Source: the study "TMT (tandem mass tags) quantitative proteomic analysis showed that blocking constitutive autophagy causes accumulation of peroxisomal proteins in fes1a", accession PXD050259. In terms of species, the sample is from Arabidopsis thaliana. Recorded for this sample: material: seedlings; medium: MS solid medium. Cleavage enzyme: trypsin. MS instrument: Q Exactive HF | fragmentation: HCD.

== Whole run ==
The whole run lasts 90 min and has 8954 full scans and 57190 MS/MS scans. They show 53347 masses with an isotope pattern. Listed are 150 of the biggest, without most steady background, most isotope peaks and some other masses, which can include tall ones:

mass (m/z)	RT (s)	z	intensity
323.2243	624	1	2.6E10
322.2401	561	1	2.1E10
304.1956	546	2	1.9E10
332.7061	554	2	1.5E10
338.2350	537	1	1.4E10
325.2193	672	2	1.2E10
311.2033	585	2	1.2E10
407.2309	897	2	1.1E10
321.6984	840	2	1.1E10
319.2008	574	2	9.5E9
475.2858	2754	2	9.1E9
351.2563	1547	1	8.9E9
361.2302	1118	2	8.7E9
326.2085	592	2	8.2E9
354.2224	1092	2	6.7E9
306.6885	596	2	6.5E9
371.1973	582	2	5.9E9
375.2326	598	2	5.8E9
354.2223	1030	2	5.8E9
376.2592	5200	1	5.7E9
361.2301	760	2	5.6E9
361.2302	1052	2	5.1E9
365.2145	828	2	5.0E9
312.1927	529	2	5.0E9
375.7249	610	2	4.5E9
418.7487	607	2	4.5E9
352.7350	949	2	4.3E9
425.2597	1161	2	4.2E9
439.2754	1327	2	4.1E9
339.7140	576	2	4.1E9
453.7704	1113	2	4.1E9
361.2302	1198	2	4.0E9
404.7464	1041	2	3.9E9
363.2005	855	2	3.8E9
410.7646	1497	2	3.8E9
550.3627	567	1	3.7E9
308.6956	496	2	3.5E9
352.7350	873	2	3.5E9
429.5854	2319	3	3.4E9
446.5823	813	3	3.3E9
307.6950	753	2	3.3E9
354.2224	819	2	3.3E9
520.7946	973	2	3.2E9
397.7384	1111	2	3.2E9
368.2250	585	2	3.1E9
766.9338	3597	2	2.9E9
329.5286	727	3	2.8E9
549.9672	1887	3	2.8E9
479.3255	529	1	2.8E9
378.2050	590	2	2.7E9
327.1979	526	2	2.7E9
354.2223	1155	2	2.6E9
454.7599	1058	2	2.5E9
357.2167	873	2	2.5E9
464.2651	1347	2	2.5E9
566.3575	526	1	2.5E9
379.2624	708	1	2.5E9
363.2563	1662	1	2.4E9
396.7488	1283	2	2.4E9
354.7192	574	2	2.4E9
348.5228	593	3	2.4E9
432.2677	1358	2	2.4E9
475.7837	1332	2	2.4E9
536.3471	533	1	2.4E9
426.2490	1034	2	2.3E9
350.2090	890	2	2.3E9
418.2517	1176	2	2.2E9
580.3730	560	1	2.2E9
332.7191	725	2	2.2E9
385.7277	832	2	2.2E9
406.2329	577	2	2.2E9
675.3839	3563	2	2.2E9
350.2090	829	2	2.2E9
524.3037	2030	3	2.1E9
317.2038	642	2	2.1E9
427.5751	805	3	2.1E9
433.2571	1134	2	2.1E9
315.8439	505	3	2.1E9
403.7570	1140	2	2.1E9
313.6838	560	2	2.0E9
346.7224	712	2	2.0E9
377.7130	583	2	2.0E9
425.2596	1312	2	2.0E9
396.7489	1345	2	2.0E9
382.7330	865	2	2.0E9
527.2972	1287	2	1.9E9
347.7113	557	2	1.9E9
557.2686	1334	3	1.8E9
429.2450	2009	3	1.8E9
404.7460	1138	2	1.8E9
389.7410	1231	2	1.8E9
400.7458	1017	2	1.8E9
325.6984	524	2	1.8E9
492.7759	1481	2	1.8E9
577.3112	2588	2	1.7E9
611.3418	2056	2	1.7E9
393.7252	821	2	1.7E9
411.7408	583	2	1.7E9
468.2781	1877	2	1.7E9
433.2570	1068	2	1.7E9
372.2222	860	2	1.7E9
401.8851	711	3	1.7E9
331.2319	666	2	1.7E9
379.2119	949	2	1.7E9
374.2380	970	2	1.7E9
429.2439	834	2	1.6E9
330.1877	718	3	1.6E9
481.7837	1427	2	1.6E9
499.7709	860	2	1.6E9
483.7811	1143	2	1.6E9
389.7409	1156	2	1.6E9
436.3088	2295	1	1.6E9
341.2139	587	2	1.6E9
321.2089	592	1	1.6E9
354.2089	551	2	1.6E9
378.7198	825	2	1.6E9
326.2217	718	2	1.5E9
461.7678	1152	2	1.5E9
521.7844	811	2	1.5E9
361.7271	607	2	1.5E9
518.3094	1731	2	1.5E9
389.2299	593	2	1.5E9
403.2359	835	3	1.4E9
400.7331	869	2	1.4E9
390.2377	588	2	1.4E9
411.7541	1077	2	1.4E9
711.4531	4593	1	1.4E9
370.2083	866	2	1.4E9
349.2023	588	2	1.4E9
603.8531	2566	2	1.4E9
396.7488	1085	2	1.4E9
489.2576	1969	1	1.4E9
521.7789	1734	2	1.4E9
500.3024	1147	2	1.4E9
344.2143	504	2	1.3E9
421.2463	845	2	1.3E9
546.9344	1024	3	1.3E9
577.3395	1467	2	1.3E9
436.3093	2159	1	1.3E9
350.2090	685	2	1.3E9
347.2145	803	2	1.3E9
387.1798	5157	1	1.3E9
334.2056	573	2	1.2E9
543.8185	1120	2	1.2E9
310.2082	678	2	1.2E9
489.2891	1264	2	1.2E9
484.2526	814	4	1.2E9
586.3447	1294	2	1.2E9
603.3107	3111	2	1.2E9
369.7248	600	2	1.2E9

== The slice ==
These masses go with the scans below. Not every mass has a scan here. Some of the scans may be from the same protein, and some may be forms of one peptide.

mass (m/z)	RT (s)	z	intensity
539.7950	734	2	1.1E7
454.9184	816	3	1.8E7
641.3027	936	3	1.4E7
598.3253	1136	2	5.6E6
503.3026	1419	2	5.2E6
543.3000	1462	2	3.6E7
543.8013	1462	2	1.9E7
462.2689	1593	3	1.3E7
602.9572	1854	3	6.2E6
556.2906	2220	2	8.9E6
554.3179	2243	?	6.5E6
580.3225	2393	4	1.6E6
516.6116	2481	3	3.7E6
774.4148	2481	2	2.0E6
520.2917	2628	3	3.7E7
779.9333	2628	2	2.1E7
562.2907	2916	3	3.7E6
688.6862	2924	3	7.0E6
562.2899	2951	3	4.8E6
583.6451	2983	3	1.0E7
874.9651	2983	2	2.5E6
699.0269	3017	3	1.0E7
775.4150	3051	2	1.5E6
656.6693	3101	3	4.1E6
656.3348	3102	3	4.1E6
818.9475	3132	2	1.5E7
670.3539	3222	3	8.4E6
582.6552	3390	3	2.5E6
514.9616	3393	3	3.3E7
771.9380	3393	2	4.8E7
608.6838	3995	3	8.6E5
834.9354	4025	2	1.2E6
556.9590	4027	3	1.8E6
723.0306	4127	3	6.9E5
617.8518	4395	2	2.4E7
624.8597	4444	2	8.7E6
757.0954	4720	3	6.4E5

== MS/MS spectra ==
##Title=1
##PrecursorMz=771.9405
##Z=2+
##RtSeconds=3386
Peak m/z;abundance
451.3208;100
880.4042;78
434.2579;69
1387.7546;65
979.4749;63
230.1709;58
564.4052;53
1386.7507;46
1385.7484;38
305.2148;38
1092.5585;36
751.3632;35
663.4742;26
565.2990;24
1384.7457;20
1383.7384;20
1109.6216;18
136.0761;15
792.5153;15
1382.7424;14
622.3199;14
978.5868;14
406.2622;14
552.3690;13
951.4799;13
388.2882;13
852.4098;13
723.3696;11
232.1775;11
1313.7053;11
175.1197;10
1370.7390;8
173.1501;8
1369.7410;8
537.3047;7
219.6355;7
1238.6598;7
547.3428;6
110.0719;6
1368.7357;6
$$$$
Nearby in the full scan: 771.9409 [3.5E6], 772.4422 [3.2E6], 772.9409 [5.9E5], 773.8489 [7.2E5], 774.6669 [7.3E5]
Annotation:
ion	m/z
y1	451.3208
b5	880.4042
b1	434.2579
b6	979.4749
y2	564.4052
tag ion	305.2148
b7	1092.5585
b4	751.3632
y3	663.4742
b2	565.2990
y7	1109.6216
y4	792.5153
b3	622.3199
y6	978.5868
a1	406.2622
a6	951.4799
a5	852.4098
a4	723.3696
a2	537.3047
Putative peptide: [+304.2071]-EMGEEVLK[+304.2071]
Chance of being right: 99%
From: 3-isopropylmalate dehydrogenase 1, chloroplastic (IMDH1, Q9FMT1) (or a close relative)

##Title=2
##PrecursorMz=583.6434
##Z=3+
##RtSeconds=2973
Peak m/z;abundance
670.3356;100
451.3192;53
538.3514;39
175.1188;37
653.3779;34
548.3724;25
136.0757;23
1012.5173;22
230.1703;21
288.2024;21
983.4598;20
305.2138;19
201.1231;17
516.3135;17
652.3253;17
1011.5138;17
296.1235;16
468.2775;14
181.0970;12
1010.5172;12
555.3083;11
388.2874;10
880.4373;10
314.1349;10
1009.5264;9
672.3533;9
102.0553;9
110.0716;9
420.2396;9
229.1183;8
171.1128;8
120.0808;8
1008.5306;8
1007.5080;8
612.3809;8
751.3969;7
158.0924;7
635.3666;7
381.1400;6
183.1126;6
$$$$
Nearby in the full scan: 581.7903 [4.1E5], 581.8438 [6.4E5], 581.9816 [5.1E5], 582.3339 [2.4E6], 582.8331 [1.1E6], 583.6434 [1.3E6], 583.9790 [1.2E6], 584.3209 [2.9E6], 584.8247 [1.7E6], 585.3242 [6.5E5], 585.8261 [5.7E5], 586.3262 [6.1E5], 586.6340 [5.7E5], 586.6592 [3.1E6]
Annotation:
ion	m/z
b3	670.3356
y1	451.3192
y2	538.3514
y3	653.3779
immonium Y	136.0757
b6	983.4598
tag ion	305.2138
internal-DL-28	201.1231
b3-18	652.3253
internal-DPT-18	296.1235
b1	468.2775
b2	555.3083
internal-DPT	314.1349
internal-DL	229.1183
y3-18	635.3666
Putative peptide: [+304.2071]-YSDPTDLDSK[+304.2071]
Chance of being right: 99%
From: ER membrane protein complex subunit 10 (At1g65270, A0A654EWV8)

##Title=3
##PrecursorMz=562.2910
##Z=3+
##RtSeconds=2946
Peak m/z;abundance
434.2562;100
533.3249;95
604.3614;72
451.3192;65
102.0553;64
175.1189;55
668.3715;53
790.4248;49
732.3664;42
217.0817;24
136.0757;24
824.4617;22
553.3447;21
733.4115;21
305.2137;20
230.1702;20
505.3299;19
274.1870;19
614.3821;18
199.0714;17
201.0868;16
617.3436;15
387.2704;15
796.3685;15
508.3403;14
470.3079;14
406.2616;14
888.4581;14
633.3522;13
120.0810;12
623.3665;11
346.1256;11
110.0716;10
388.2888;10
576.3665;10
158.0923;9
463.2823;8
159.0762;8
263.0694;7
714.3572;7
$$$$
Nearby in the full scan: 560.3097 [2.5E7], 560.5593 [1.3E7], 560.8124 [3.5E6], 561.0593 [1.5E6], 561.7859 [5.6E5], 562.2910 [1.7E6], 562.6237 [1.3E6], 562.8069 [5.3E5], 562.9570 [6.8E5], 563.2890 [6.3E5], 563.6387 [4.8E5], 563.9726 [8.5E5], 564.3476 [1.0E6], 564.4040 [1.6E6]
Annotation:
ion	m/z
b1	434.2562
b2	533.3249
b3	604.3614
immonium E	102.0553
y1	175.1189
b5	790.4248
y6-64	732.3664
tag ion	305.2137
a2	505.3299
y2	274.1870
internal-AE	201.0868
y5-64	617.3436
y3	387.2704
y6	796.3685
y4-64	470.3079
a1	406.2616
y8-64	888.4581
a3	576.3665
y1-17	158.0923
internal-DM[+15.9949]	263.0694
Putative peptide: [+304.2071]-EVAEGVDM[+15.9949]M[+15.9949]IVR
Chance of being right: 99%
From: 3-isopropylmalate dehydrogenase 1, chloroplastic (IMDH1, Q9FMT1)

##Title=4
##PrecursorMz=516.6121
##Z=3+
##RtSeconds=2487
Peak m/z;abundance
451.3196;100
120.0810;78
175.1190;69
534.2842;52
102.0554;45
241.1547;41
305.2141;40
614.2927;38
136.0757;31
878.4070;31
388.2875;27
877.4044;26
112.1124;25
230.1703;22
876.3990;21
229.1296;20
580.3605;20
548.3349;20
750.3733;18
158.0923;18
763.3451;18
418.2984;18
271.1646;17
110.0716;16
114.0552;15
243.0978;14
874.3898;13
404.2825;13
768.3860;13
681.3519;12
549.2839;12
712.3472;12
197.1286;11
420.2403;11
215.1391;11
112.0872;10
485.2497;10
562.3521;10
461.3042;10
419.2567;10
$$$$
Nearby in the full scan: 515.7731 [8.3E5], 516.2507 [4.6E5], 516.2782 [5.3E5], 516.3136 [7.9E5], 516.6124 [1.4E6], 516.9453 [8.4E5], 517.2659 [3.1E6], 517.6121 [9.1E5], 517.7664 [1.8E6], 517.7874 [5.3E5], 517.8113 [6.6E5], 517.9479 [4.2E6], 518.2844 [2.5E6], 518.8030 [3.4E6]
Annotation:
ion	m/z
y1	451.3196
immonium F	120.0810
b2	534.2842
immonium E	102.0554
tag ion	305.2141
y2	580.3605
b4-18	750.3733
b4	768.3860
b3	681.3519
y2-18	562.3521
b1	419.2567
Putative peptide: [+304.2071]-NDFSAEEK[+304.2071]
Chance of being right: 99%
From: ER membrane protein complex subunit 10 (At1g65270, A0A654EWV8)

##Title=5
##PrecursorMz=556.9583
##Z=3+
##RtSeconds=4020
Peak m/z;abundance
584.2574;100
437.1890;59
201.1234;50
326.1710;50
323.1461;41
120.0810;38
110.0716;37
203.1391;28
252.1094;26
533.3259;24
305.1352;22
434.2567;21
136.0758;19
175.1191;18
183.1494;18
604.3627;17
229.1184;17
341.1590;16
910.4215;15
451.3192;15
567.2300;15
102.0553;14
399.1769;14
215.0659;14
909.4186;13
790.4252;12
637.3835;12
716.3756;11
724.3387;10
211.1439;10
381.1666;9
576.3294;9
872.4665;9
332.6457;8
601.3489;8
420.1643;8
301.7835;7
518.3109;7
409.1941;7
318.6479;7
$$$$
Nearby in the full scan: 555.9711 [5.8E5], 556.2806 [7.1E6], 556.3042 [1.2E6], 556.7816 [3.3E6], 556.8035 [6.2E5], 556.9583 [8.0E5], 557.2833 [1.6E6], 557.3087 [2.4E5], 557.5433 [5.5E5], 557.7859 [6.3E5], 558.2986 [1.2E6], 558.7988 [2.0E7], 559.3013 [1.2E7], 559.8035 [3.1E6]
Relative to scan 3, the neutral mass is about 16.00 Da lighter. Recurring here: that scan's b1, b2, b3, b5 and y1.
Annotation:
ion	m/z
b2	533.3259
b1	434.2567
y1	175.1191
b3	604.3627
immonium E	102.0553
b5	790.4252
y6-64	716.3756
y8-64	872.4665
y5-64	601.3489
y4	518.3109
Putative peptide: [+304.2071]-EVAEGVDM[+15.9949]MIVR
Chance of being right: 85%
From: 3-isopropylmalate dehydrogenase 1, chloroplastic (IMDH1, Q9FMT1)

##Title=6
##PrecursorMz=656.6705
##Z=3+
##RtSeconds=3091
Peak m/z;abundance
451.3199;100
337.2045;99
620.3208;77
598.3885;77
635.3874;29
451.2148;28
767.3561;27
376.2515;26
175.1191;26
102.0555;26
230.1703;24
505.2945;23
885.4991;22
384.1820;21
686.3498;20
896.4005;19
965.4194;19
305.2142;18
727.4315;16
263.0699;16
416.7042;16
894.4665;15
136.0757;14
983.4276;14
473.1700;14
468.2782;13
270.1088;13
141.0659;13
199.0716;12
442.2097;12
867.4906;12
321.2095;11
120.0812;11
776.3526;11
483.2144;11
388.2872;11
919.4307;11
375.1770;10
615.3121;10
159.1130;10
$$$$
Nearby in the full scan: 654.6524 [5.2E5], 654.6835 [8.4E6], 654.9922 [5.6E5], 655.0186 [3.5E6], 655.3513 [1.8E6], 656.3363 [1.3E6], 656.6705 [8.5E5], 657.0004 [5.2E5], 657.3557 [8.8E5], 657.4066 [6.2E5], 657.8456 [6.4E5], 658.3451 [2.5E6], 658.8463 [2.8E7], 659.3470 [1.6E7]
Annotation:
ion	m/z
y1	451.3199
b3	620.3208
y2	598.3885
b4	767.3561
b1	376.2515
immonium E	102.0555
b2	505.2945
y5	885.4991
b5	896.4005
b6-18	965.4194
tag ion	305.2142
y3	727.4315
internal-DM[+15.9949]	263.0699
b6	983.4276
y5-18	867.4906
immonium F	120.0812
b6-64	919.4307
Putative peptide: [+304.2071]-AEDM[+15.9949]ESVGTEFK[+304.2071] selected as M+1
Chance of being right: 99%
From: CYP706A5 (At4g12310, A0A178UVW4)

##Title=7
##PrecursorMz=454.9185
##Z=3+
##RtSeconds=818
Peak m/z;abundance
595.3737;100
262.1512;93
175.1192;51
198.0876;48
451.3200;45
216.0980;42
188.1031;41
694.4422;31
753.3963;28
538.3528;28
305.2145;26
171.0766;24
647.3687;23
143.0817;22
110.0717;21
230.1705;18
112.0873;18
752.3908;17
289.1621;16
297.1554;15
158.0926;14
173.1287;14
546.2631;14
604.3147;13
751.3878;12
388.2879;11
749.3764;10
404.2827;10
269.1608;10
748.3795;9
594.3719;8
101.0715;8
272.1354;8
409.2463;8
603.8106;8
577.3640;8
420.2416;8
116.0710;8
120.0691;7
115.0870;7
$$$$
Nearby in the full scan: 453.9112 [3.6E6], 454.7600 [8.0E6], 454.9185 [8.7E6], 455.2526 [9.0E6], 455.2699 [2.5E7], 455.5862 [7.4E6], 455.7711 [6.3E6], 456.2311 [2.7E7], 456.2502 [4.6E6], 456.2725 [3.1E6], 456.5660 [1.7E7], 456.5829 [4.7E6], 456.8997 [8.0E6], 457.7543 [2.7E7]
Annotation:
ion	m/z
y1	175.1192
tag ion	305.2145
immonium R-17	112.0873
y2	289.1621
y1-17	158.0926
y4	546.2631
immonium Q	101.0715
y2-17	272.1354
b4^2	409.2463
Putative peptide: [+304.2071]-IRQDQENR
Chance of being right: 90%
From: hypothetical protein (AT9943_LOCUS21765, A0A7G2FJE9)

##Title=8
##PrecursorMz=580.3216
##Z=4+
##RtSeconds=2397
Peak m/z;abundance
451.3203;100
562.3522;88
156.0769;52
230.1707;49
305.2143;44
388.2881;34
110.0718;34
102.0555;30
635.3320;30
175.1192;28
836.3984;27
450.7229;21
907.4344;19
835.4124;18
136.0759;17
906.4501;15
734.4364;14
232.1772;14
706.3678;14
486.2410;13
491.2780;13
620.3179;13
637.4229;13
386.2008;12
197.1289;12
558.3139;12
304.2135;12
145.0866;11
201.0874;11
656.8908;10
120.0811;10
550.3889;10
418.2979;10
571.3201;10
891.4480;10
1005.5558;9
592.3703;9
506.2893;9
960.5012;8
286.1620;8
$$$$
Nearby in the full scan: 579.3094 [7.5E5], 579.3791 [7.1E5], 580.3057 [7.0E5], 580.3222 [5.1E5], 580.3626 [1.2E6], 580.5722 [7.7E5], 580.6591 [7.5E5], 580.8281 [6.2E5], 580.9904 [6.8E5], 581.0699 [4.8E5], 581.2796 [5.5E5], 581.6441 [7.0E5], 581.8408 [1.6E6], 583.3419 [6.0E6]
Annotation:
ion	m/z
y1	451.3203
tag ion	305.2143
immonium E	102.0555
b5	836.3984
b6	907.4344
b2	491.2780
b3	620.3179
y6^2	656.8908
y5^2	592.3703
Putative peptide: [+304.2071]-ADETDAVEADK[+304.2071]NK[+304.2071]
Chance of being right: 99%
From: At2g44200/F6E13.34 (At2g44200, O64855)

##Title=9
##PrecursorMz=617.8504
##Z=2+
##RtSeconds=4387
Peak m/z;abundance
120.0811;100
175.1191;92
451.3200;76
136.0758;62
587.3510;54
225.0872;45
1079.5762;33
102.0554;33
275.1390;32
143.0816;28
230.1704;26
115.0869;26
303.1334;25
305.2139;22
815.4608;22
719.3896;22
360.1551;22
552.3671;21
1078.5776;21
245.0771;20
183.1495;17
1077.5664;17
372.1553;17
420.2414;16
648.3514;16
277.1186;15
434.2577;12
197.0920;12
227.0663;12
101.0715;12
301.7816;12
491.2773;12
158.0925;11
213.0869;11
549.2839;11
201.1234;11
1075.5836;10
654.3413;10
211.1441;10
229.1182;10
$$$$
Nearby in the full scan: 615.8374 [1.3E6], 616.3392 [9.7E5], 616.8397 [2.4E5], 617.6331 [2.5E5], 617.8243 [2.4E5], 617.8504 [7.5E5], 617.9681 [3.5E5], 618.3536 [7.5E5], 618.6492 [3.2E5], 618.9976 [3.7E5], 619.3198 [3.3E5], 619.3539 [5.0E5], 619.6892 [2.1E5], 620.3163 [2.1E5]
Annotation:
ion	m/z
y1	175.1191
y5	587.3510
tag ion	305.2139
y7	815.4608
b4	719.3896
b1	420.2414
b3	648.3514
y1-17	158.0925
Putative peptide: [+304.2071]-DLDAILDR
Chance of being right: 95%
From: CYP706A5 (At4g12310, A0A178UVW4)

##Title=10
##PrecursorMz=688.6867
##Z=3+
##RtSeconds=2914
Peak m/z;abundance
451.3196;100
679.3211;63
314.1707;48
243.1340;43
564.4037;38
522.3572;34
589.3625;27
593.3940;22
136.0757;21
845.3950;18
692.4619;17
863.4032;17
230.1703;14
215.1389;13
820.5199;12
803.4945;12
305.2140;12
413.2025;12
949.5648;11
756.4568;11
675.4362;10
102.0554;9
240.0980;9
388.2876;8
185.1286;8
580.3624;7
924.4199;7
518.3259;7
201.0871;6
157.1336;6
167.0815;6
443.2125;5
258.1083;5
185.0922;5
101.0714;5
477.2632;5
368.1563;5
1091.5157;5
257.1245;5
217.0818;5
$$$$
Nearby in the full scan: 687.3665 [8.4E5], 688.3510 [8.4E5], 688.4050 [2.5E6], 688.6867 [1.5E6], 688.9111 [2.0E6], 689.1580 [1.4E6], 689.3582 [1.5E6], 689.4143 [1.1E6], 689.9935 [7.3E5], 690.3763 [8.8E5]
Annotation:
ion	m/z
y1	451.3196
b4	679.3211
y2	522.3572
y3	593.3940
immonium Y	136.0757
b6-18	845.3950
b6	863.4032
tag ion	305.2140
internal-DPSL	413.2025
y4	756.4568
immonium E	102.0554
internal-PS-18	167.0815
internal-PS	185.0922
b2	477.2632
b8	1091.5157
internal-SE	217.0818
Putative peptide: [+304.2071]-GDSDPSLDSEYAAK[+304.2071] selected as M+1
Chance of being right: 99%
From: Peroxidase 27 (PER27, Q43735)

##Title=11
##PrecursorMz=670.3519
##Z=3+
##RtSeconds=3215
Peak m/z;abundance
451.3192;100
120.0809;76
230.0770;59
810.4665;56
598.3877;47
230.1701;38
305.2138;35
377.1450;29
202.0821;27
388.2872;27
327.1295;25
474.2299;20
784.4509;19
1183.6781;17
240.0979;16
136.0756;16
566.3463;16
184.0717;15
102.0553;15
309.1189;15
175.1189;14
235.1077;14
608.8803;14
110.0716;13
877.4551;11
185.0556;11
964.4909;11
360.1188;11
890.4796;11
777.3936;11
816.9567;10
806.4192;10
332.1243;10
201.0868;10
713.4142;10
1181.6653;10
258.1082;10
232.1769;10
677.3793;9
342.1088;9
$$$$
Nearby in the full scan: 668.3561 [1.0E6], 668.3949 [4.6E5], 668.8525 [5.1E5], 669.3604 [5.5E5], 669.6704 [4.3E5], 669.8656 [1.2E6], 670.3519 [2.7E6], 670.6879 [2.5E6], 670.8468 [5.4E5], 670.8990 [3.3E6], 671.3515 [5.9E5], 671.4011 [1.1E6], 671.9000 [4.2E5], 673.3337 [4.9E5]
Annotation:
ion	m/z
y1	451.3192
immonium F	120.0809
b2	230.0770
y2	598.3877
tag ion	305.2138
b3	377.1450
a2	202.0821
y4	784.4509
immonium E	102.0553
internal-FS	235.1077
y5^2	608.8803
b3-17	360.1188
y9^2	816.9567
internal-EEK[+304.2071]D	806.4192
internal-AE	201.0868
internal-EK[+304.2071]D	677.3793
Putative peptide: NDFSAEEK[+304.2071]DAFK[+304.2071]
Chance of being right: 98%
From: ER membrane protein complex subunit 10 (At1g65270, A0A654EWV8)

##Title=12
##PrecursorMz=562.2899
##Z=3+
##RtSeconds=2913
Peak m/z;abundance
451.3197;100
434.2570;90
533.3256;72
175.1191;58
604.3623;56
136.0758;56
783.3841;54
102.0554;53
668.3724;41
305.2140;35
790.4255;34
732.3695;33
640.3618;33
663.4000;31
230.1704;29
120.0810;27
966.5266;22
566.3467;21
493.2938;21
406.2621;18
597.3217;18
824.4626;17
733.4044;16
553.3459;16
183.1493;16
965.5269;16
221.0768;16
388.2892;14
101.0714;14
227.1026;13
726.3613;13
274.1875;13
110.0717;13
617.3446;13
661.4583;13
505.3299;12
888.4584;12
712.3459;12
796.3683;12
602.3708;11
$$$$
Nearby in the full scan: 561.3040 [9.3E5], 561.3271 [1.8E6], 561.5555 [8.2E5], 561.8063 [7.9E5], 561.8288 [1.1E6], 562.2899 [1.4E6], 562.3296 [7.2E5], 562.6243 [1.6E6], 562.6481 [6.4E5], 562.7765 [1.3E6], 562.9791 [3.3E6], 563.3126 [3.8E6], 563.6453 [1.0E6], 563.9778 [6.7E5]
Same precursor as scan 3. The peaks in common include that scan's b1, b2, b3, b5, y1, y2 and y6.
Annotation:
ion	m/z
b1	434.2570
b2	533.3256
y1	175.1191
b3	604.3623
immonium E	102.0554
tag ion	305.2140
b5	790.4255
y6-64	732.3695
a1	406.2621
b4	733.4044
y2	274.1875
y5-64	617.3446
a2	505.3299
y8-64	888.4584
y6	796.3683
Putative peptide: [+304.2071]-EVAEGVDM[+15.9949]M[+15.9949]IVR
Chance of being right: 99%
From: 3-isopropylmalate dehydrogenase 1, chloroplastic (IMDH1, Q9FMT1)

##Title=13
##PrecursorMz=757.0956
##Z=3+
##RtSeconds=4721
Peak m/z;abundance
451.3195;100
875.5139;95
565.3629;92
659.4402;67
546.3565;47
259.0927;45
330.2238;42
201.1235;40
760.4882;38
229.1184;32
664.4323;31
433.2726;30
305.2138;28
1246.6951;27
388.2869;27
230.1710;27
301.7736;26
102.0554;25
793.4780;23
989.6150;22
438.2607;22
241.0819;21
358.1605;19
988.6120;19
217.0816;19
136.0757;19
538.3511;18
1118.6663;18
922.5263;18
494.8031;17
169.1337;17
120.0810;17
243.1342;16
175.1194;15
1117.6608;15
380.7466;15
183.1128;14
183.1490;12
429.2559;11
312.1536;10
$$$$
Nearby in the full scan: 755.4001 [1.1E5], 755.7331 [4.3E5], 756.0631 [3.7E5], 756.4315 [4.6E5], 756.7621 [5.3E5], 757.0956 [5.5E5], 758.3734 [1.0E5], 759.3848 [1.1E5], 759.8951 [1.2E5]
Annotation:
ion	m/z
y1	451.3195
b5	875.5139
y2	565.3629
b3	659.4402
b2	546.3565
internal-EE	259.0927
internal-DL-28	201.1235
b4	760.4882
internal-DL	229.1184
y3	664.4323
b1	433.2726
tag ion	305.2138
b8	1246.6951
immonium E	102.0554
y4	793.4780
internal-EE-18	241.0819
internal-DLE	358.1605
internal-TD	217.0816
internal-LE	243.1342
Putative peptide: [+304.2071]-QLLTDLEEVEEVNK[+304.2071] selected as M+2
Chance of being right: 99%
From: Trafficking protein particle complex subunit (At5g54750, A0A178UUA0)

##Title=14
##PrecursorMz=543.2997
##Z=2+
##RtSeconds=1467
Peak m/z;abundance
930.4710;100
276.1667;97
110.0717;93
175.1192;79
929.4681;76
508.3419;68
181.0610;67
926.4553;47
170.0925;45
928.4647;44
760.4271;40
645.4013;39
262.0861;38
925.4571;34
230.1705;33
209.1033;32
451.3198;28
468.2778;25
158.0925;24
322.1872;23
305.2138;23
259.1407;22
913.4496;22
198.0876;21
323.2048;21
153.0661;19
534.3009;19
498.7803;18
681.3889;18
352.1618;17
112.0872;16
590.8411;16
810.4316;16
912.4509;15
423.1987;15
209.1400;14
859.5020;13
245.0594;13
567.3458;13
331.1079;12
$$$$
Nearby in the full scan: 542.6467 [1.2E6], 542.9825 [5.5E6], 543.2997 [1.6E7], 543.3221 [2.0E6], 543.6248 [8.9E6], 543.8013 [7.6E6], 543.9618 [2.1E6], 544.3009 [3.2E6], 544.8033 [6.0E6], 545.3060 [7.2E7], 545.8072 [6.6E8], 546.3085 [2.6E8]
Annotation:
ion	m/z
y2	276.1667
y1	175.1192
b1	468.2778
y1-17	158.0925
tag ion	305.2138
y2-17	259.1407
b4	681.3889
immonium R-17	112.0872
b5	810.4316
b2	567.3458
Putative peptide: [+304.2071]-YVGGETR
Chance of being right: 98%
From: hypothetical protein (AT9943_LOCUS21765, A0A7G2FJE9)

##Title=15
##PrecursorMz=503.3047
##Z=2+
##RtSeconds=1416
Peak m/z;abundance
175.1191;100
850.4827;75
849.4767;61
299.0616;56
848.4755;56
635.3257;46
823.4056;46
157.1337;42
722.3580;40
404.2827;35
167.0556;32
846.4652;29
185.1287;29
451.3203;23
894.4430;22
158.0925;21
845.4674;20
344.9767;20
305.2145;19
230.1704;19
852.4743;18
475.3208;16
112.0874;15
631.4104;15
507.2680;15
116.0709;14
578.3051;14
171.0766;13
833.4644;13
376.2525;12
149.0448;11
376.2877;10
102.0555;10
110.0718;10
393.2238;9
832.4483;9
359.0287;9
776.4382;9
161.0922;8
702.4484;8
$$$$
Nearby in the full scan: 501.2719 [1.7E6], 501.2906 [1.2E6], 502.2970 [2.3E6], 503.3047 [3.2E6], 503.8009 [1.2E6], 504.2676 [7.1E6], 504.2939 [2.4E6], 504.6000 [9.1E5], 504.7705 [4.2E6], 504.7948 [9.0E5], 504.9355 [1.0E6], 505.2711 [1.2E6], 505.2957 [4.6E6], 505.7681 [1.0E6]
Annotation:
ion	m/z
y1	175.1191
y1-17	158.0925
tag ion	305.2145
b2	475.3208
immonium R-17	112.0874
b4	631.4104
b1	376.2525
immonium E	102.0555
b5	702.4484
Putative peptide: [+304.2071]-AVVGAER
Chance of being right: 45%
Other candidates: [+304.2071]-VLGGAER (confidence 30%)
Another sequence also explains some of the peaks.
From: Protein THYLAKOID ASSEMBLY 8, chloroplastic (THA8, Q9LVW6), if the peptide is right

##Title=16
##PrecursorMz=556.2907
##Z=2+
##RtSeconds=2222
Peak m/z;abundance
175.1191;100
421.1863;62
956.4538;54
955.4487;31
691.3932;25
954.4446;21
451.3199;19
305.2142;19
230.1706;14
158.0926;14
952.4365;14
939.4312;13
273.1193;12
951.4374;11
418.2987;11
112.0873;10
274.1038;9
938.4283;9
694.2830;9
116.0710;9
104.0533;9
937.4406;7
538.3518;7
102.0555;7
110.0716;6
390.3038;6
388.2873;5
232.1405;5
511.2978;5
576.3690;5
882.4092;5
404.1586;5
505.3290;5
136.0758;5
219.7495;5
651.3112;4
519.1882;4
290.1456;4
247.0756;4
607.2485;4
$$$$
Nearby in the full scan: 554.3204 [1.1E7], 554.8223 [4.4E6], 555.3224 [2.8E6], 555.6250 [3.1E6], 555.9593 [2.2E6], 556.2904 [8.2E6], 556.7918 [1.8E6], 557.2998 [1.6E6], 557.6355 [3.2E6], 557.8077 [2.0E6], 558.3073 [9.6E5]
Annotation:
ion	m/z
y1	175.1191
y3	421.1863
b4	691.3932
tag ion	305.2142
y1-17	158.0926
y2-17	273.1193
b1	418.2987
immonium R-17	112.0873
internal-SAD	274.1038
y6	694.2830
immonium M	104.0533
a1	390.3038
b3	576.3690
y3-17	404.1586
b2	505.3290
y4-17	519.1882
y2	290.1456
internal-DM	247.0756
y5	607.2485
Putative peptide: [+304.2071]-ISADMDR
Chance of being right: 99%
From: hypothetical protein (AT9943_LOCUS18608, A0A7G2FD53)

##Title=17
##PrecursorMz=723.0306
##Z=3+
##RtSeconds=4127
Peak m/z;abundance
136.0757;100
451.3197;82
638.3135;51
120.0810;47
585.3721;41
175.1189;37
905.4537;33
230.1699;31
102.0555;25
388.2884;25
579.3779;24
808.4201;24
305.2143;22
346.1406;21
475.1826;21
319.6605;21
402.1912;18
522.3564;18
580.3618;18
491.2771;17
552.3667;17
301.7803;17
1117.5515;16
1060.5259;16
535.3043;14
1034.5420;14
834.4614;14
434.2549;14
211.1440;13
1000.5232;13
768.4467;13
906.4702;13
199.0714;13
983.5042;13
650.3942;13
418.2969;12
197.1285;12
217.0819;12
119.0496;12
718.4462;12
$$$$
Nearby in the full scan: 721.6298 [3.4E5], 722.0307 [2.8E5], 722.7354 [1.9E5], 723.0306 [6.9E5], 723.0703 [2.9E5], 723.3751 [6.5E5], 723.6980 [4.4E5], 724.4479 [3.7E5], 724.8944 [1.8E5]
Annotation:
ion	m/z
b3	638.3135
y1	175.1189
immonium E	102.0555
b5	808.4201
tag ion	305.2143
b2	491.2771
Putative peptide: [+304.2071]-DAM[+15.9949]VALEGPSWEVETGR
Chance of being right: 90%
From: Peroxidase 27 (PER27, Q43735)

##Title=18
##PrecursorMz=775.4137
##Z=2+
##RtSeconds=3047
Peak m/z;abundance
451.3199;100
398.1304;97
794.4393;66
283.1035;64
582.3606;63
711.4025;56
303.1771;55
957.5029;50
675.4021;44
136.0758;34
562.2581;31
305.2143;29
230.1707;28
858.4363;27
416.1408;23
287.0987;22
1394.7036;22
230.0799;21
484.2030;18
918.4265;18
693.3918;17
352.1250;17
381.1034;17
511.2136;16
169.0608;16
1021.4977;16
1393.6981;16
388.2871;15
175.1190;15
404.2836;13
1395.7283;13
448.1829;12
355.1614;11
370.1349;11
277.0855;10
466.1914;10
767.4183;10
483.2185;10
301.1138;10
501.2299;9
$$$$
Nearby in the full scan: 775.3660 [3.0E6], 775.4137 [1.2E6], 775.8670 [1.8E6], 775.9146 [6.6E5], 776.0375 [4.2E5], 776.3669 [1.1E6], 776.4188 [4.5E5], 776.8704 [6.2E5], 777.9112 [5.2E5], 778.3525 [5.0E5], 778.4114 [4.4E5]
Annotation:
ion	m/z
y2	303.1771
y5	562.2581
tag ion	305.2143
y8	918.4265
y1	175.1190
b1	404.2836
Putative peptide: [+304.2071]-VIDIQDGSDQR
Chance of being right: 45%
Other candidates: [+304.2071]-VIDLQDGSDQR (confidence 45%)
Leucine and isoleucine cannot be told apart here.
From: Probable methyltransferase PMT4 (At1g13860, Q8GYW9) (or a close relative)

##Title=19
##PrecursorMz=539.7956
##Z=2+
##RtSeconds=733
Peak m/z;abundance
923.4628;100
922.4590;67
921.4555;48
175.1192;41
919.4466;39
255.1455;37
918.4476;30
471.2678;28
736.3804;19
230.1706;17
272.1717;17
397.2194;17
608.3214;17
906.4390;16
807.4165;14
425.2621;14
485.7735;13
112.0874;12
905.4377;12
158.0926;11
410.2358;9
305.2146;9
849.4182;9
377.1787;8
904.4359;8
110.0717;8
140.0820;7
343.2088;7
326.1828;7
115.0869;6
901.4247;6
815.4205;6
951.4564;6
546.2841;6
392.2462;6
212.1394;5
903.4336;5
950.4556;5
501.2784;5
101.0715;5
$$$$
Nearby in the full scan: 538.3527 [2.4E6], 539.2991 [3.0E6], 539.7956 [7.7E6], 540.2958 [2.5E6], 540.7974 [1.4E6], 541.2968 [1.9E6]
Annotation:
ion	m/z
y1	175.1192
y2-17	255.1455
y4	471.2678
b4	736.3804
y2	272.1717
b3	608.3214
b5	807.4165
immonium R-17	112.0874
y1-17	158.0926
tag ion	305.2146
y3	343.2088
y3-17	326.1828
b1	392.2462
immonium Q	101.0715
Putative peptide: [+304.2071]-SSEQAPR
Chance of being right: 99%
From: ER membrane protein complex subunit 10 (At1g65270, A0A654EWV8)

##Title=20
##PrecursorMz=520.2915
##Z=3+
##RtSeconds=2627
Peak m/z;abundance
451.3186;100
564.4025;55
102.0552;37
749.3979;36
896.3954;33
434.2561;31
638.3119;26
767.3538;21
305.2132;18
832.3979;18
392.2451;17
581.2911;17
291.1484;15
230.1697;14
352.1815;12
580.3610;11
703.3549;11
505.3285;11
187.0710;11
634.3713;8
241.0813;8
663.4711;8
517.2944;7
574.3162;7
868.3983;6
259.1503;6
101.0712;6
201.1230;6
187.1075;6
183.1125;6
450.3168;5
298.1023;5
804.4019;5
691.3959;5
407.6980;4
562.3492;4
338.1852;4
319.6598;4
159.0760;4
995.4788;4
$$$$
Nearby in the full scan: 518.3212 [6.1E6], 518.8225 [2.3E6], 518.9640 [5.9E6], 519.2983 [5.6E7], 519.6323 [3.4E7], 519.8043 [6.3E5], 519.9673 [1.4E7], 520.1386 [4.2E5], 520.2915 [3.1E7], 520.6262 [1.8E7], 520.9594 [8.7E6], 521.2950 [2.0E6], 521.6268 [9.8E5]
Against scan 1, this peptide measures about 15.99 Da heavier. Recurring here: that scan's b1, y1, y2 and y3. Moved by the same mass: scan 1's b2 to 581.2911, b3 to 638.3119, b4 to 767.3538, b5 to 896.3954.
Annotation:
ion	m/z
y1	451.3186
y2	564.4025
immonium E	102.0552
b5	896.3954
b1	434.2561
b3	638.3119
b4	767.3538
tag ion	305.2132
b5-64	832.3979
b2	581.2911
b4-64	703.3549
internal-GE	187.0710
y3	663.4711
b2-64	517.2944
b3-64	574.3162
a5	868.3983
internal-GE-28	159.0760
Putative peptide: [+304.2071]-EM[+15.9949]GEEVLK[+304.2071]
Chance of being right: 99%
From: 3-isopropylmalate dehydrogenase 1, chloroplastic (IMDH1, Q9FMT1) (or a close relative)

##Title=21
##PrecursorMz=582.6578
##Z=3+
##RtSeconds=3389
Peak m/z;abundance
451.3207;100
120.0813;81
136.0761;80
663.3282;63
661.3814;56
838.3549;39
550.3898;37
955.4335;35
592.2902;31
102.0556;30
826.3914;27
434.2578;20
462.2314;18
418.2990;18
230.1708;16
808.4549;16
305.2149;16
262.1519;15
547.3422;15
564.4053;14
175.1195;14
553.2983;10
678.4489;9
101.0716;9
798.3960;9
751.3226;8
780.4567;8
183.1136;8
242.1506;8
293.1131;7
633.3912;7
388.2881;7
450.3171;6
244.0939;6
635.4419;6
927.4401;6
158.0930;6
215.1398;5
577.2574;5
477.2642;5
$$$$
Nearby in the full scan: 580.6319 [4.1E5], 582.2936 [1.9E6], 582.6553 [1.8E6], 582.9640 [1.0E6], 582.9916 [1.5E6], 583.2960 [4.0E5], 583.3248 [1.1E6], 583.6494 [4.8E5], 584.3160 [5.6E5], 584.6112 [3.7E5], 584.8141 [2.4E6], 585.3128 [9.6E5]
Annotation:
ion	m/z
y1	451.3207
immonium Y	136.0761
b4	663.3282
y2	550.3898
b6	955.4335
b3	592.2902
immonium E	102.0556
b5	826.3914
tag ion	305.2149
y3	678.4489
immonium Q	101.0716
a5	798.3960
internal-LQ	242.1506
internal-YE	293.1131
a6	927.4401
b2	477.2642
Putative peptide: [+304.2071]-GDDAYELQVK[+304.2071]
Chance of being right: 98%
From: Trafficking protein particle complex subunit (At5g54750, A0A178UUA0)
Probable co-eluting peptide: [+304.2071]-ELNFVSSSDAESR/3 at m/z 582.30, with y1 175.1195, y2 262.1519, y4 462.2314, b2 547.3422, y5 577.2574, b3 661.3814, y7 751.3226, b4 808.4549, y8 838.3549

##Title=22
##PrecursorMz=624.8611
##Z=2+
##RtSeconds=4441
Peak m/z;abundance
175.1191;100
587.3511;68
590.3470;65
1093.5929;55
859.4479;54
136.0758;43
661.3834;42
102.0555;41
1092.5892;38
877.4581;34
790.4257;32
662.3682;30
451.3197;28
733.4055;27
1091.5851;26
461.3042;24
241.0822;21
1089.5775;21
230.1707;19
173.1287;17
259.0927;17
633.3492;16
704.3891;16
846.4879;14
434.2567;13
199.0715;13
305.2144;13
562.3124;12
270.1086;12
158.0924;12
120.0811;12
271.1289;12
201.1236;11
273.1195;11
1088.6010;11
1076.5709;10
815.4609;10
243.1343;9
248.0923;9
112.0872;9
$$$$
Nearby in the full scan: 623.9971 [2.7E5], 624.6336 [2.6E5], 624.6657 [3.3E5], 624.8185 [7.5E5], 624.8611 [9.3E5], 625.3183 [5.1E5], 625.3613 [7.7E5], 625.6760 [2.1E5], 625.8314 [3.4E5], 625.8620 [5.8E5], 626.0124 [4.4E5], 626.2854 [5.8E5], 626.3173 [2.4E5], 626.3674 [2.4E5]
Annotation:
ion	m/z
y1	175.1191
y5	587.3511
immonium E	102.0555
b3	662.3682
b4	733.4055
b5	846.4879
b1	434.2567
tag ion	305.2144
y1-17	158.0924
y2-17	273.1195
y7	815.4609
immonium R-17	112.0872
Putative peptide: [+304.2071]-ELDAILDR
Chance of being right: 98%
From: a variant or close relative of CYP706A5 (At4g12310, A0A178UVW4)

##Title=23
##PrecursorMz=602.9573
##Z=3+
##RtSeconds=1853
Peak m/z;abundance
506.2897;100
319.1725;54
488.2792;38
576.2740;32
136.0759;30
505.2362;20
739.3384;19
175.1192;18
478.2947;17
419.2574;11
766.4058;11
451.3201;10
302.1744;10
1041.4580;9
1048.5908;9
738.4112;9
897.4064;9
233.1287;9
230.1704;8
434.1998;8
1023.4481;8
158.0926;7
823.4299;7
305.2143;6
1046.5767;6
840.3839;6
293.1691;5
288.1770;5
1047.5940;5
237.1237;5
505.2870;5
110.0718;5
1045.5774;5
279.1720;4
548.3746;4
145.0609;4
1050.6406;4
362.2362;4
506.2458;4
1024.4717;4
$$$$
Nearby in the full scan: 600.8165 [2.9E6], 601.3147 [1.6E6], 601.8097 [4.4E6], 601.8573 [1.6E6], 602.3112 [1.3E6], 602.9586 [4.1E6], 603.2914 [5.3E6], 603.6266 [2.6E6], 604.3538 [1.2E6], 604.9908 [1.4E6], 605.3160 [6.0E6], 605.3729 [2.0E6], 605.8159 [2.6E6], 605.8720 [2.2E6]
Annotation:
ion	m/z
b3	506.2897
y3	319.1725
b3-18	488.2792
y6	576.2740
immonium Y	136.0759
y5	505.2362
y7	739.3384
y1	175.1192
a3	478.2947
b2	419.2574
b5	766.4058
y11	1041.4580
a5	738.4112
y9	897.4064
y4	434.1998
y11-18	1023.4481
y1-17	158.0926
b6	823.4299
tag ion	305.2143
y8	840.3839
internal-GS	145.0609
b1	362.2362
Putative peptide: [+304.2071]-GGSPYGSGTYAADGSR
Chance of being right: 99%
From: Probable NAD(P)H dehydrogenase (quinone) FQR1-like 3 (At5g58800, Q9LUX9)

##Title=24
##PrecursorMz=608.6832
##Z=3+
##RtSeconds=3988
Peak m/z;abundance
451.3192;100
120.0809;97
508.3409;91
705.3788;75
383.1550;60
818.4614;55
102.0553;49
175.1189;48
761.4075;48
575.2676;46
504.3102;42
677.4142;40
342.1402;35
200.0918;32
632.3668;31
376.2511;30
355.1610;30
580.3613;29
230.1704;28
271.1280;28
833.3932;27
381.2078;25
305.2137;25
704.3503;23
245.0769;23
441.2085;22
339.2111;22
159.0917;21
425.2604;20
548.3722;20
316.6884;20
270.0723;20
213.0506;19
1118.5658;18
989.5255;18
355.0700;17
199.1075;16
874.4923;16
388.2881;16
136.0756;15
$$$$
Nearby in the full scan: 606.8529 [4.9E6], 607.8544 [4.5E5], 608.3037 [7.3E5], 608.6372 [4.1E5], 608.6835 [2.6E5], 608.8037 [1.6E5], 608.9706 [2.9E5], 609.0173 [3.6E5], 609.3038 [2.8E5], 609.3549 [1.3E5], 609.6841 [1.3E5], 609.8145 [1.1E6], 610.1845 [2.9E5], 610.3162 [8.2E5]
Annotation:
ion	m/z
y1	451.3192
y2	508.3409
immonium E	102.0553
b4	761.4075
b2	504.3102
b3	632.3668
b1	376.2511
tag ion	305.2137
b7	1118.5658
b6	989.5255
b5	874.4923
Putative peptide: [+304.2071]-AQQELDEVVGK[+304.2071]
Chance of being right: 99%
From: CYP706A5 (At4g12310, A0A178UVW4)

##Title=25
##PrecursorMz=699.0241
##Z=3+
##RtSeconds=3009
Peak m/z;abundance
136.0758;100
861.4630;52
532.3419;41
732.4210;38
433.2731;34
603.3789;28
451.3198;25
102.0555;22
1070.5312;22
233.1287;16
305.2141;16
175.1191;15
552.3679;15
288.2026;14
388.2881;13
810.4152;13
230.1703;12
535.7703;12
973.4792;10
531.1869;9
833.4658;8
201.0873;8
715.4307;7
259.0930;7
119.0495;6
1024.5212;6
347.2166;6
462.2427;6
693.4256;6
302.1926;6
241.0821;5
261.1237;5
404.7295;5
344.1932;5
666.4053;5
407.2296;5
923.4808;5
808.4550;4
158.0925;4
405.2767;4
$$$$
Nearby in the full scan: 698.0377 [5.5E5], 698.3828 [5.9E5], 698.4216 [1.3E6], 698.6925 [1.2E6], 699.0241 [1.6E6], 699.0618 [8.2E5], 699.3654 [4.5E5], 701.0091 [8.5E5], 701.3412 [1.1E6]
Annotation:
ion	m/z
immonium Y	136.0758
b5	861.4630
b2	532.3419
b4	732.4210
b1	433.2731
b3	603.3789
immonium E	102.0555
y6	1070.5312
internal-YP-28	233.1287
tag ion	305.2141
y4	810.4152
y6^2	535.7703
y5	973.4792
a5	833.4658
internal-AE	201.0873
internal-EE	259.0930
b6	1024.5212
internal-PYK[+304.2071]	693.4256
internal-EE-18	241.0821
internal-YP	261.1237
internal-PYK[+304.2071]DD	923.4808
internal-PYK[+304.2071]D	808.4550
a1	405.2767
Putative peptide: [+304.2071]-QVAEEYPYK[+304.2071]DDE selected as M+1
Chance of being right: 99%
From: Trafficking protein particle complex subunit (At5g54750, A0A178UUA0)

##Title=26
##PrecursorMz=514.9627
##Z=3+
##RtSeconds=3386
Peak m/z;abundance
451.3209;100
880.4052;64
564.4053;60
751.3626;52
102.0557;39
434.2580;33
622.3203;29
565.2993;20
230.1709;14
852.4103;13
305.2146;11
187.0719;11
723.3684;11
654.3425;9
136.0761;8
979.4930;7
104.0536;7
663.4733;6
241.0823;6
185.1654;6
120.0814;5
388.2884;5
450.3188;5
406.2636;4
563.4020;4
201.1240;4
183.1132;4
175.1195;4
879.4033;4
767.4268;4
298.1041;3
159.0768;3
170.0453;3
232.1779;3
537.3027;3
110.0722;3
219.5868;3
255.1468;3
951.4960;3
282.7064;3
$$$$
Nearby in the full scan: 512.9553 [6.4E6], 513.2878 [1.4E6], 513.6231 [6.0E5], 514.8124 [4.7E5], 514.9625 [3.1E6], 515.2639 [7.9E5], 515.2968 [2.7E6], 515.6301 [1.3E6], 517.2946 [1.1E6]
Same neutral mass as scan 1, in a different charge state and at about the same time. The peaks in common include that scan's b1, b2, b3, b4, b5, y1, y2 and y3.
Annotation:
ion	m/z
y1	451.3209
b5	880.4052
y2	564.4053
b4	751.3626
immonium E	102.0557
b1	434.2580
b3	622.3203
b2	565.2993
a5	852.4103
tag ion	305.2146
internal-GE	187.0719
a4	723.3684
immonium M	104.0536
y3	663.4733
a1	406.2636
internal-GE-28	159.0768
a2	537.3027
y2^2	282.7064
Putative peptide: [+304.2071]-EMGEEVLK[+304.2071]
Chance of being right: 99%
From: 3-isopropylmalate dehydrogenase 1, chloroplastic (IMDH1, Q9FMT1) (or a close relative)

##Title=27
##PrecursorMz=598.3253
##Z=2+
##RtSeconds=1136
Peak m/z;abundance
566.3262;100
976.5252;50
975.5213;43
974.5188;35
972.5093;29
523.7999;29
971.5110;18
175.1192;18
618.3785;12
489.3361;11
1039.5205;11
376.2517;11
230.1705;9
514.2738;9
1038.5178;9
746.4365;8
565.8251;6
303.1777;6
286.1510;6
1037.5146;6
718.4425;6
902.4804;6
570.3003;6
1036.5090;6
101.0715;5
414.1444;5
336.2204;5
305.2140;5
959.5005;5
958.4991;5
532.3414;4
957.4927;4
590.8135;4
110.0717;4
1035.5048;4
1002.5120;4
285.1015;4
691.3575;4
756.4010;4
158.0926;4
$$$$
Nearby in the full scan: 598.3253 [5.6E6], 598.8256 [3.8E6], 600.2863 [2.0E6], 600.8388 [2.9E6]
Annotation:
ion	m/z
precursor-64^2	566.3262
y1	175.1192
b3	618.3785
b2	489.3361
b1	376.2517
y4-64	514.2738
b4	746.4365
y2	303.1777
y2-17	286.1510
a4	718.4425
immonium Q	101.0715
tag ion	305.2140
y6-64	756.4010
y1-17	158.0926
Putative peptide: [+304.2071]-AIEQM[+15.9949]QR
Chance of being right: 90%
From: CYP706A5 (At4g12310, A0A178UVW4)

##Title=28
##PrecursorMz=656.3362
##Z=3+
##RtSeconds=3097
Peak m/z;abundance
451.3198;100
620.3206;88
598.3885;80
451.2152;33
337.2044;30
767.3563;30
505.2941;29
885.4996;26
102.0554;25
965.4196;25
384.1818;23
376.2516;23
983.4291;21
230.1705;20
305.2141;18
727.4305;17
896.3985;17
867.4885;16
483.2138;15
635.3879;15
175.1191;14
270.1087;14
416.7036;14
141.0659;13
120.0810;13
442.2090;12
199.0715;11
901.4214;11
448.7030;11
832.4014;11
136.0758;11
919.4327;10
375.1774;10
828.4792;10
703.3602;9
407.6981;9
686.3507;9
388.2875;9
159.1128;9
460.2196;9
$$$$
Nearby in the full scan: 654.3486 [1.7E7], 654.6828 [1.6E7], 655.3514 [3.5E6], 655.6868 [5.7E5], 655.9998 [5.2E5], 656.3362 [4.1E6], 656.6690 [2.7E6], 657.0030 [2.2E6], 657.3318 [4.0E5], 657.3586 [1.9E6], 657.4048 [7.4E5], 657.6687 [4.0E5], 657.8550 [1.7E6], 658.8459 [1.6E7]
Annotation:
ion	m/z
y1	451.3198
b3	620.3206
y2	598.3885
b4	767.3563
b2	505.2941
y5	885.4996
immonium E	102.0554
b6-18	965.4196
b1	376.2516
b6	983.4291
tag ion	305.2141
y3	727.4305
b5	896.3985
y5-18	867.4885
immonium F	120.0810
b5-64	832.4014
b6-64	919.4327
y4	828.4792
b4-64	703.3602
Putative peptide: [+304.2071]-AEDM[+15.9949]ESVGTEFK[+304.2071]
Chance of being right: 99%
From: CYP706A5 (At4g12310, A0A178UVW4)

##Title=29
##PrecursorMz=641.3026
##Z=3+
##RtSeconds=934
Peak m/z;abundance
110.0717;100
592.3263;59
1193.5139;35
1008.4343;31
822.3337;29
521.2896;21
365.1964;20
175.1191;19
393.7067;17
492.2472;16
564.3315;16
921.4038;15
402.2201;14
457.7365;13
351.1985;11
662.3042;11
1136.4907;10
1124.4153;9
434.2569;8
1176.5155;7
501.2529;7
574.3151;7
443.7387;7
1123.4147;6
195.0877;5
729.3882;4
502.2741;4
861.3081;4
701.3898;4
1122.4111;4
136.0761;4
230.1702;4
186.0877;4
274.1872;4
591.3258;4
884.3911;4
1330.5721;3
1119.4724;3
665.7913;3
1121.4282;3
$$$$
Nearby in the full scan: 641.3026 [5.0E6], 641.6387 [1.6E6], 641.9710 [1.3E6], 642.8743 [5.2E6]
Annotation:
ion	m/z
immonium H	110.0717
b3	592.3263
y10	1193.5139
y8	1008.4343
y6	822.3337
b2	521.2896
b4^2	365.1964
y1	175.1191
b5^2	393.7067
b7-18^2	492.2472
a3	564.3315
y7	921.4038
b6^2	457.7365
y5	662.3042
y9	1136.4907
b1	434.2569
b7^2	501.2529
b3-18	574.3151
internal-HG	195.0877
b4	729.3882
y4	502.2741
a4	701.3898
internal-GQ	186.0877
y2	274.1872
y11	1330.5721
y9-17	1119.4724
y11^2	665.7913
Putative peptide: [+304.2071]-ESAHGQSVC[+57.0215]C[+57.0215]NNVR
Chance of being right: 99%
From: 6,7-dimethyl-8-ribityllumazine synthase (At3g32930, Q9LHC4)

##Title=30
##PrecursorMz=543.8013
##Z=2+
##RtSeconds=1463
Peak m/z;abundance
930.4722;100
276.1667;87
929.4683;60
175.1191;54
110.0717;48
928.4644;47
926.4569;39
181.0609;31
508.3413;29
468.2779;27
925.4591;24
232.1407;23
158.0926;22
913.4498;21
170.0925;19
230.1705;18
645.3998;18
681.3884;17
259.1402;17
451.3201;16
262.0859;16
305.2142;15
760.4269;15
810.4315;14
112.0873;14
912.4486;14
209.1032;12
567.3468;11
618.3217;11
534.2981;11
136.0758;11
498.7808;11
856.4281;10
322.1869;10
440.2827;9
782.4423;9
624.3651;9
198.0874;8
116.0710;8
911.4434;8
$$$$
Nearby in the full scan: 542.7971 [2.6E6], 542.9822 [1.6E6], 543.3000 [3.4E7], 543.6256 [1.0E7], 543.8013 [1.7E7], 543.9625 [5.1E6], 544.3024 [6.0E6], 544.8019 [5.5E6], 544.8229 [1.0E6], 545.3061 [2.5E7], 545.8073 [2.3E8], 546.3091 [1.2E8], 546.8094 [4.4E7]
Annotation:
ion	m/z
y2	276.1667
y1	175.1191
b1	468.2779
y1-17	158.0926
b4	681.3884
y2-17	259.1402
tag ion	305.2142
b5	810.4315
immonium R-17	112.0873
b2	567.3468
y6	618.3217
precursor-18^2	534.2981
immonium Y	136.0758
a1	440.2827
a5	782.4423
b3	624.3651
Putative peptide: [+304.2071]-YVGGETR selected as M+1
Chance of being right: 99%
From: hypothetical protein (AT9943_LOCUS21765, A0A7G2FJE9)

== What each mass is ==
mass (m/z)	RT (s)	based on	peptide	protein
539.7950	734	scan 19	[+304.2071]-SSEQAPR	ER membrane protein complex subunit 10 (A0A654EWV8)
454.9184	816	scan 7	[+304.2071]-IRQDQENR	hypothetical protein (A0A7G2FJE9)
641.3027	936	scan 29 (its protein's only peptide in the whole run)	[+304.2071]-ESAHGQSVC[+57.0215]C[+57.0215]NNVR	6,7-dimethyl-8-ribityllumazine synthase (Q9LHC4) (rests on one peptide)
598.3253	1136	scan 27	[+304.2071]-AIEQM[+15.9949]QR	CYP706A5 (A0A178UVW4)
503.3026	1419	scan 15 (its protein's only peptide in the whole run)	[+304.2071]-AVVGAER (only a guess)	THA8, if the peptide is right (rests on one peptide)
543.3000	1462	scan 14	[+304.2071]-YVGGETR	hypothetical protein (A0A7G2FJE9)
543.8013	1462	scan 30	[+304.2071]-YVGGETR selected as M+1	hypothetical protein (A0A7G2FJE9)
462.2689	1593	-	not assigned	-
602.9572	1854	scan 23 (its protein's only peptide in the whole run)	[+304.2071]-GGSPYGSGTYAADGSR	At5g58800 (rests on one peptide)
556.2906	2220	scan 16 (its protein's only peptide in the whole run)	[+304.2071]-ISADMDR	hypothetical protein (A0A7G2FD53) (rests on one peptide)
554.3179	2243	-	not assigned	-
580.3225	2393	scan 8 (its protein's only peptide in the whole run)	[+304.2071]-ADETDAVEADK[+304.2071]NK[+304.2071]	At2g44200/F6E13.34 (O64855) (rests on one peptide)
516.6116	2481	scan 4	[+304.2071]-NDFSAEEK[+304.2071]	ER membrane protein complex subunit 10 (A0A654EWV8)
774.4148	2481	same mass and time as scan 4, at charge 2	[+304.2071]-NDFSAEEK[+304.2071]	ER membrane protein complex subunit 10 (A0A654EWV8)
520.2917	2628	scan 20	[+304.2071]-EM[+15.9949]GEEVLK[+304.2071]	IMDH1 (or a close relative)
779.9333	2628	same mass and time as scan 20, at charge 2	[+304.2071]-EM[+15.9949]GEEVLK[+304.2071]	IMDH1 (or a close relative)
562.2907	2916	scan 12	[+304.2071]-EVAEGVDM[+15.9949]M[+15.9949]IVR	IMDH1
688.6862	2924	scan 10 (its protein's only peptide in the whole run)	[+304.2071]-GDSDPSLDSEYAAK[+304.2071] selected as M+1	PER27 (rests on one peptide)
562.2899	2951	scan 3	[+304.2071]-EVAEGVDM[+15.9949]M[+15.9949]IVR	IMDH1
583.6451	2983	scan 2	[+304.2071]-YSDPTDLDSK[+304.2071]	ER membrane protein complex subunit 10 (A0A654EWV8)
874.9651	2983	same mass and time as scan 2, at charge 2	[+304.2071]-YSDPTDLDSK[+304.2071]	ER membrane protein complex subunit 10 (A0A654EWV8)
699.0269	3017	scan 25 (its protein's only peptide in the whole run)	[+304.2071]-QVAEEYPYK[+304.2071]DDE selected as M+1	Trafficking protein particle complex subunit (A0A178UUA0) (rests on one peptide)
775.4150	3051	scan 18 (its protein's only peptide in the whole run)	[+304.2071]-VIDIQDGSDQR (I or L uncertain)	At1g13860 (or a close relative) (rests on one peptide)
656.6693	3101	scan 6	[+304.2071]-AEDM[+15.9949]ESVGTEFK[+304.2071] selected as M+1	CYP706A5 (A0A178UVW4)
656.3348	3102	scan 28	[+304.2071]-AEDM[+15.9949]ESVGTEFK[+304.2071]	CYP706A5 (A0A178UVW4)
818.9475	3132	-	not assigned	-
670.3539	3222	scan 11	NDFSAEEK[+304.2071]DAFK[+304.2071]	ER membrane protein complex subunit 10 (A0A654EWV8)
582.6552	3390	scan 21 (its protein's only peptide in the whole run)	[+304.2071]-GDDAYELQVK[+304.2071]	Trafficking protein particle complex subunit (A0A178UUA0) (rests on one peptide)
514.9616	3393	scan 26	[+304.2071]-EMGEEVLK[+304.2071]	IMDH1 (or a close relative)
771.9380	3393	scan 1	[+304.2071]-EMGEEVLK[+304.2071]	IMDH1 (or a close relative)
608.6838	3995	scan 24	[+304.2071]-AQQELDEVVGK[+304.2071]	CYP706A5 (A0A178UVW4)
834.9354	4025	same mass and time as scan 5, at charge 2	[+304.2071]-EVAEGVDM[+15.9949]MIVR	IMDH1
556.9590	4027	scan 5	[+304.2071]-EVAEGVDM[+15.9949]MIVR	IMDH1
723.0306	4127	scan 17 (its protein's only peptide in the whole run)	[+304.2071]-DAM[+15.9949]VALEGPSWEVETGR	PER27 (rests on one peptide)
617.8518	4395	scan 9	[+304.2071]-DLDAILDR	CYP706A5 (A0A178UVW4)
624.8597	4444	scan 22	[+304.2071]-ELDAILDR	a variant or close relative of CYP706A5 (A0A178UVW4)
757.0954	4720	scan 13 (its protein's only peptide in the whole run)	[+304.2071]-QLLTDLEEVEEVNK[+304.2071] selected as M+2	Trafficking protein particle complex subunit (A0A178UUA0) (rests on one peptide)

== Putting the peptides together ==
- Scans 1, 3, 5, 12, 20 and 26: 2 peptides of 3-isopropylmalate dehydrogenase 1, chloroplastic (IMDH1, Q9FMT1). These scans cover residues 167-178 and 392-399 of its 409 residues. 1 of the peptides could also come from a close relative.
- Scans 2, 4, 11 and 19: 4 peptides of ER membrane protein complex subunit 10 (At1g65270, A0A654EWV8). These scans cover residues 66-75, 117-128 and 214-220 of its 292 residues.
- Scans 6, 9, 22, 24, 27 and 28: 5 peptides of CYP706A5 (At4g12310, A0A178UVW4) or of its close relatives.
- Scans 7, 14 and 30: 2 peptides of hypothetical protein (AT9943_LOCUS21765, A0A7G2FJE9). These scans cover residues 355-362 and 1109-1115 of its 1366 residues.
- Scans 10 and 17: 2 peptides of Peroxidase 27 (PER27, Q43735). These scans cover residues 129-145 and 210-223 of its 321 residues.
- Scans 13, 21 and 25: 3 peptides of Trafficking protein particle complex subunit (At5g54750, A0A178UUA0). These scans cover residues 34-47, 162-171 and 175-186 of its 186 residues.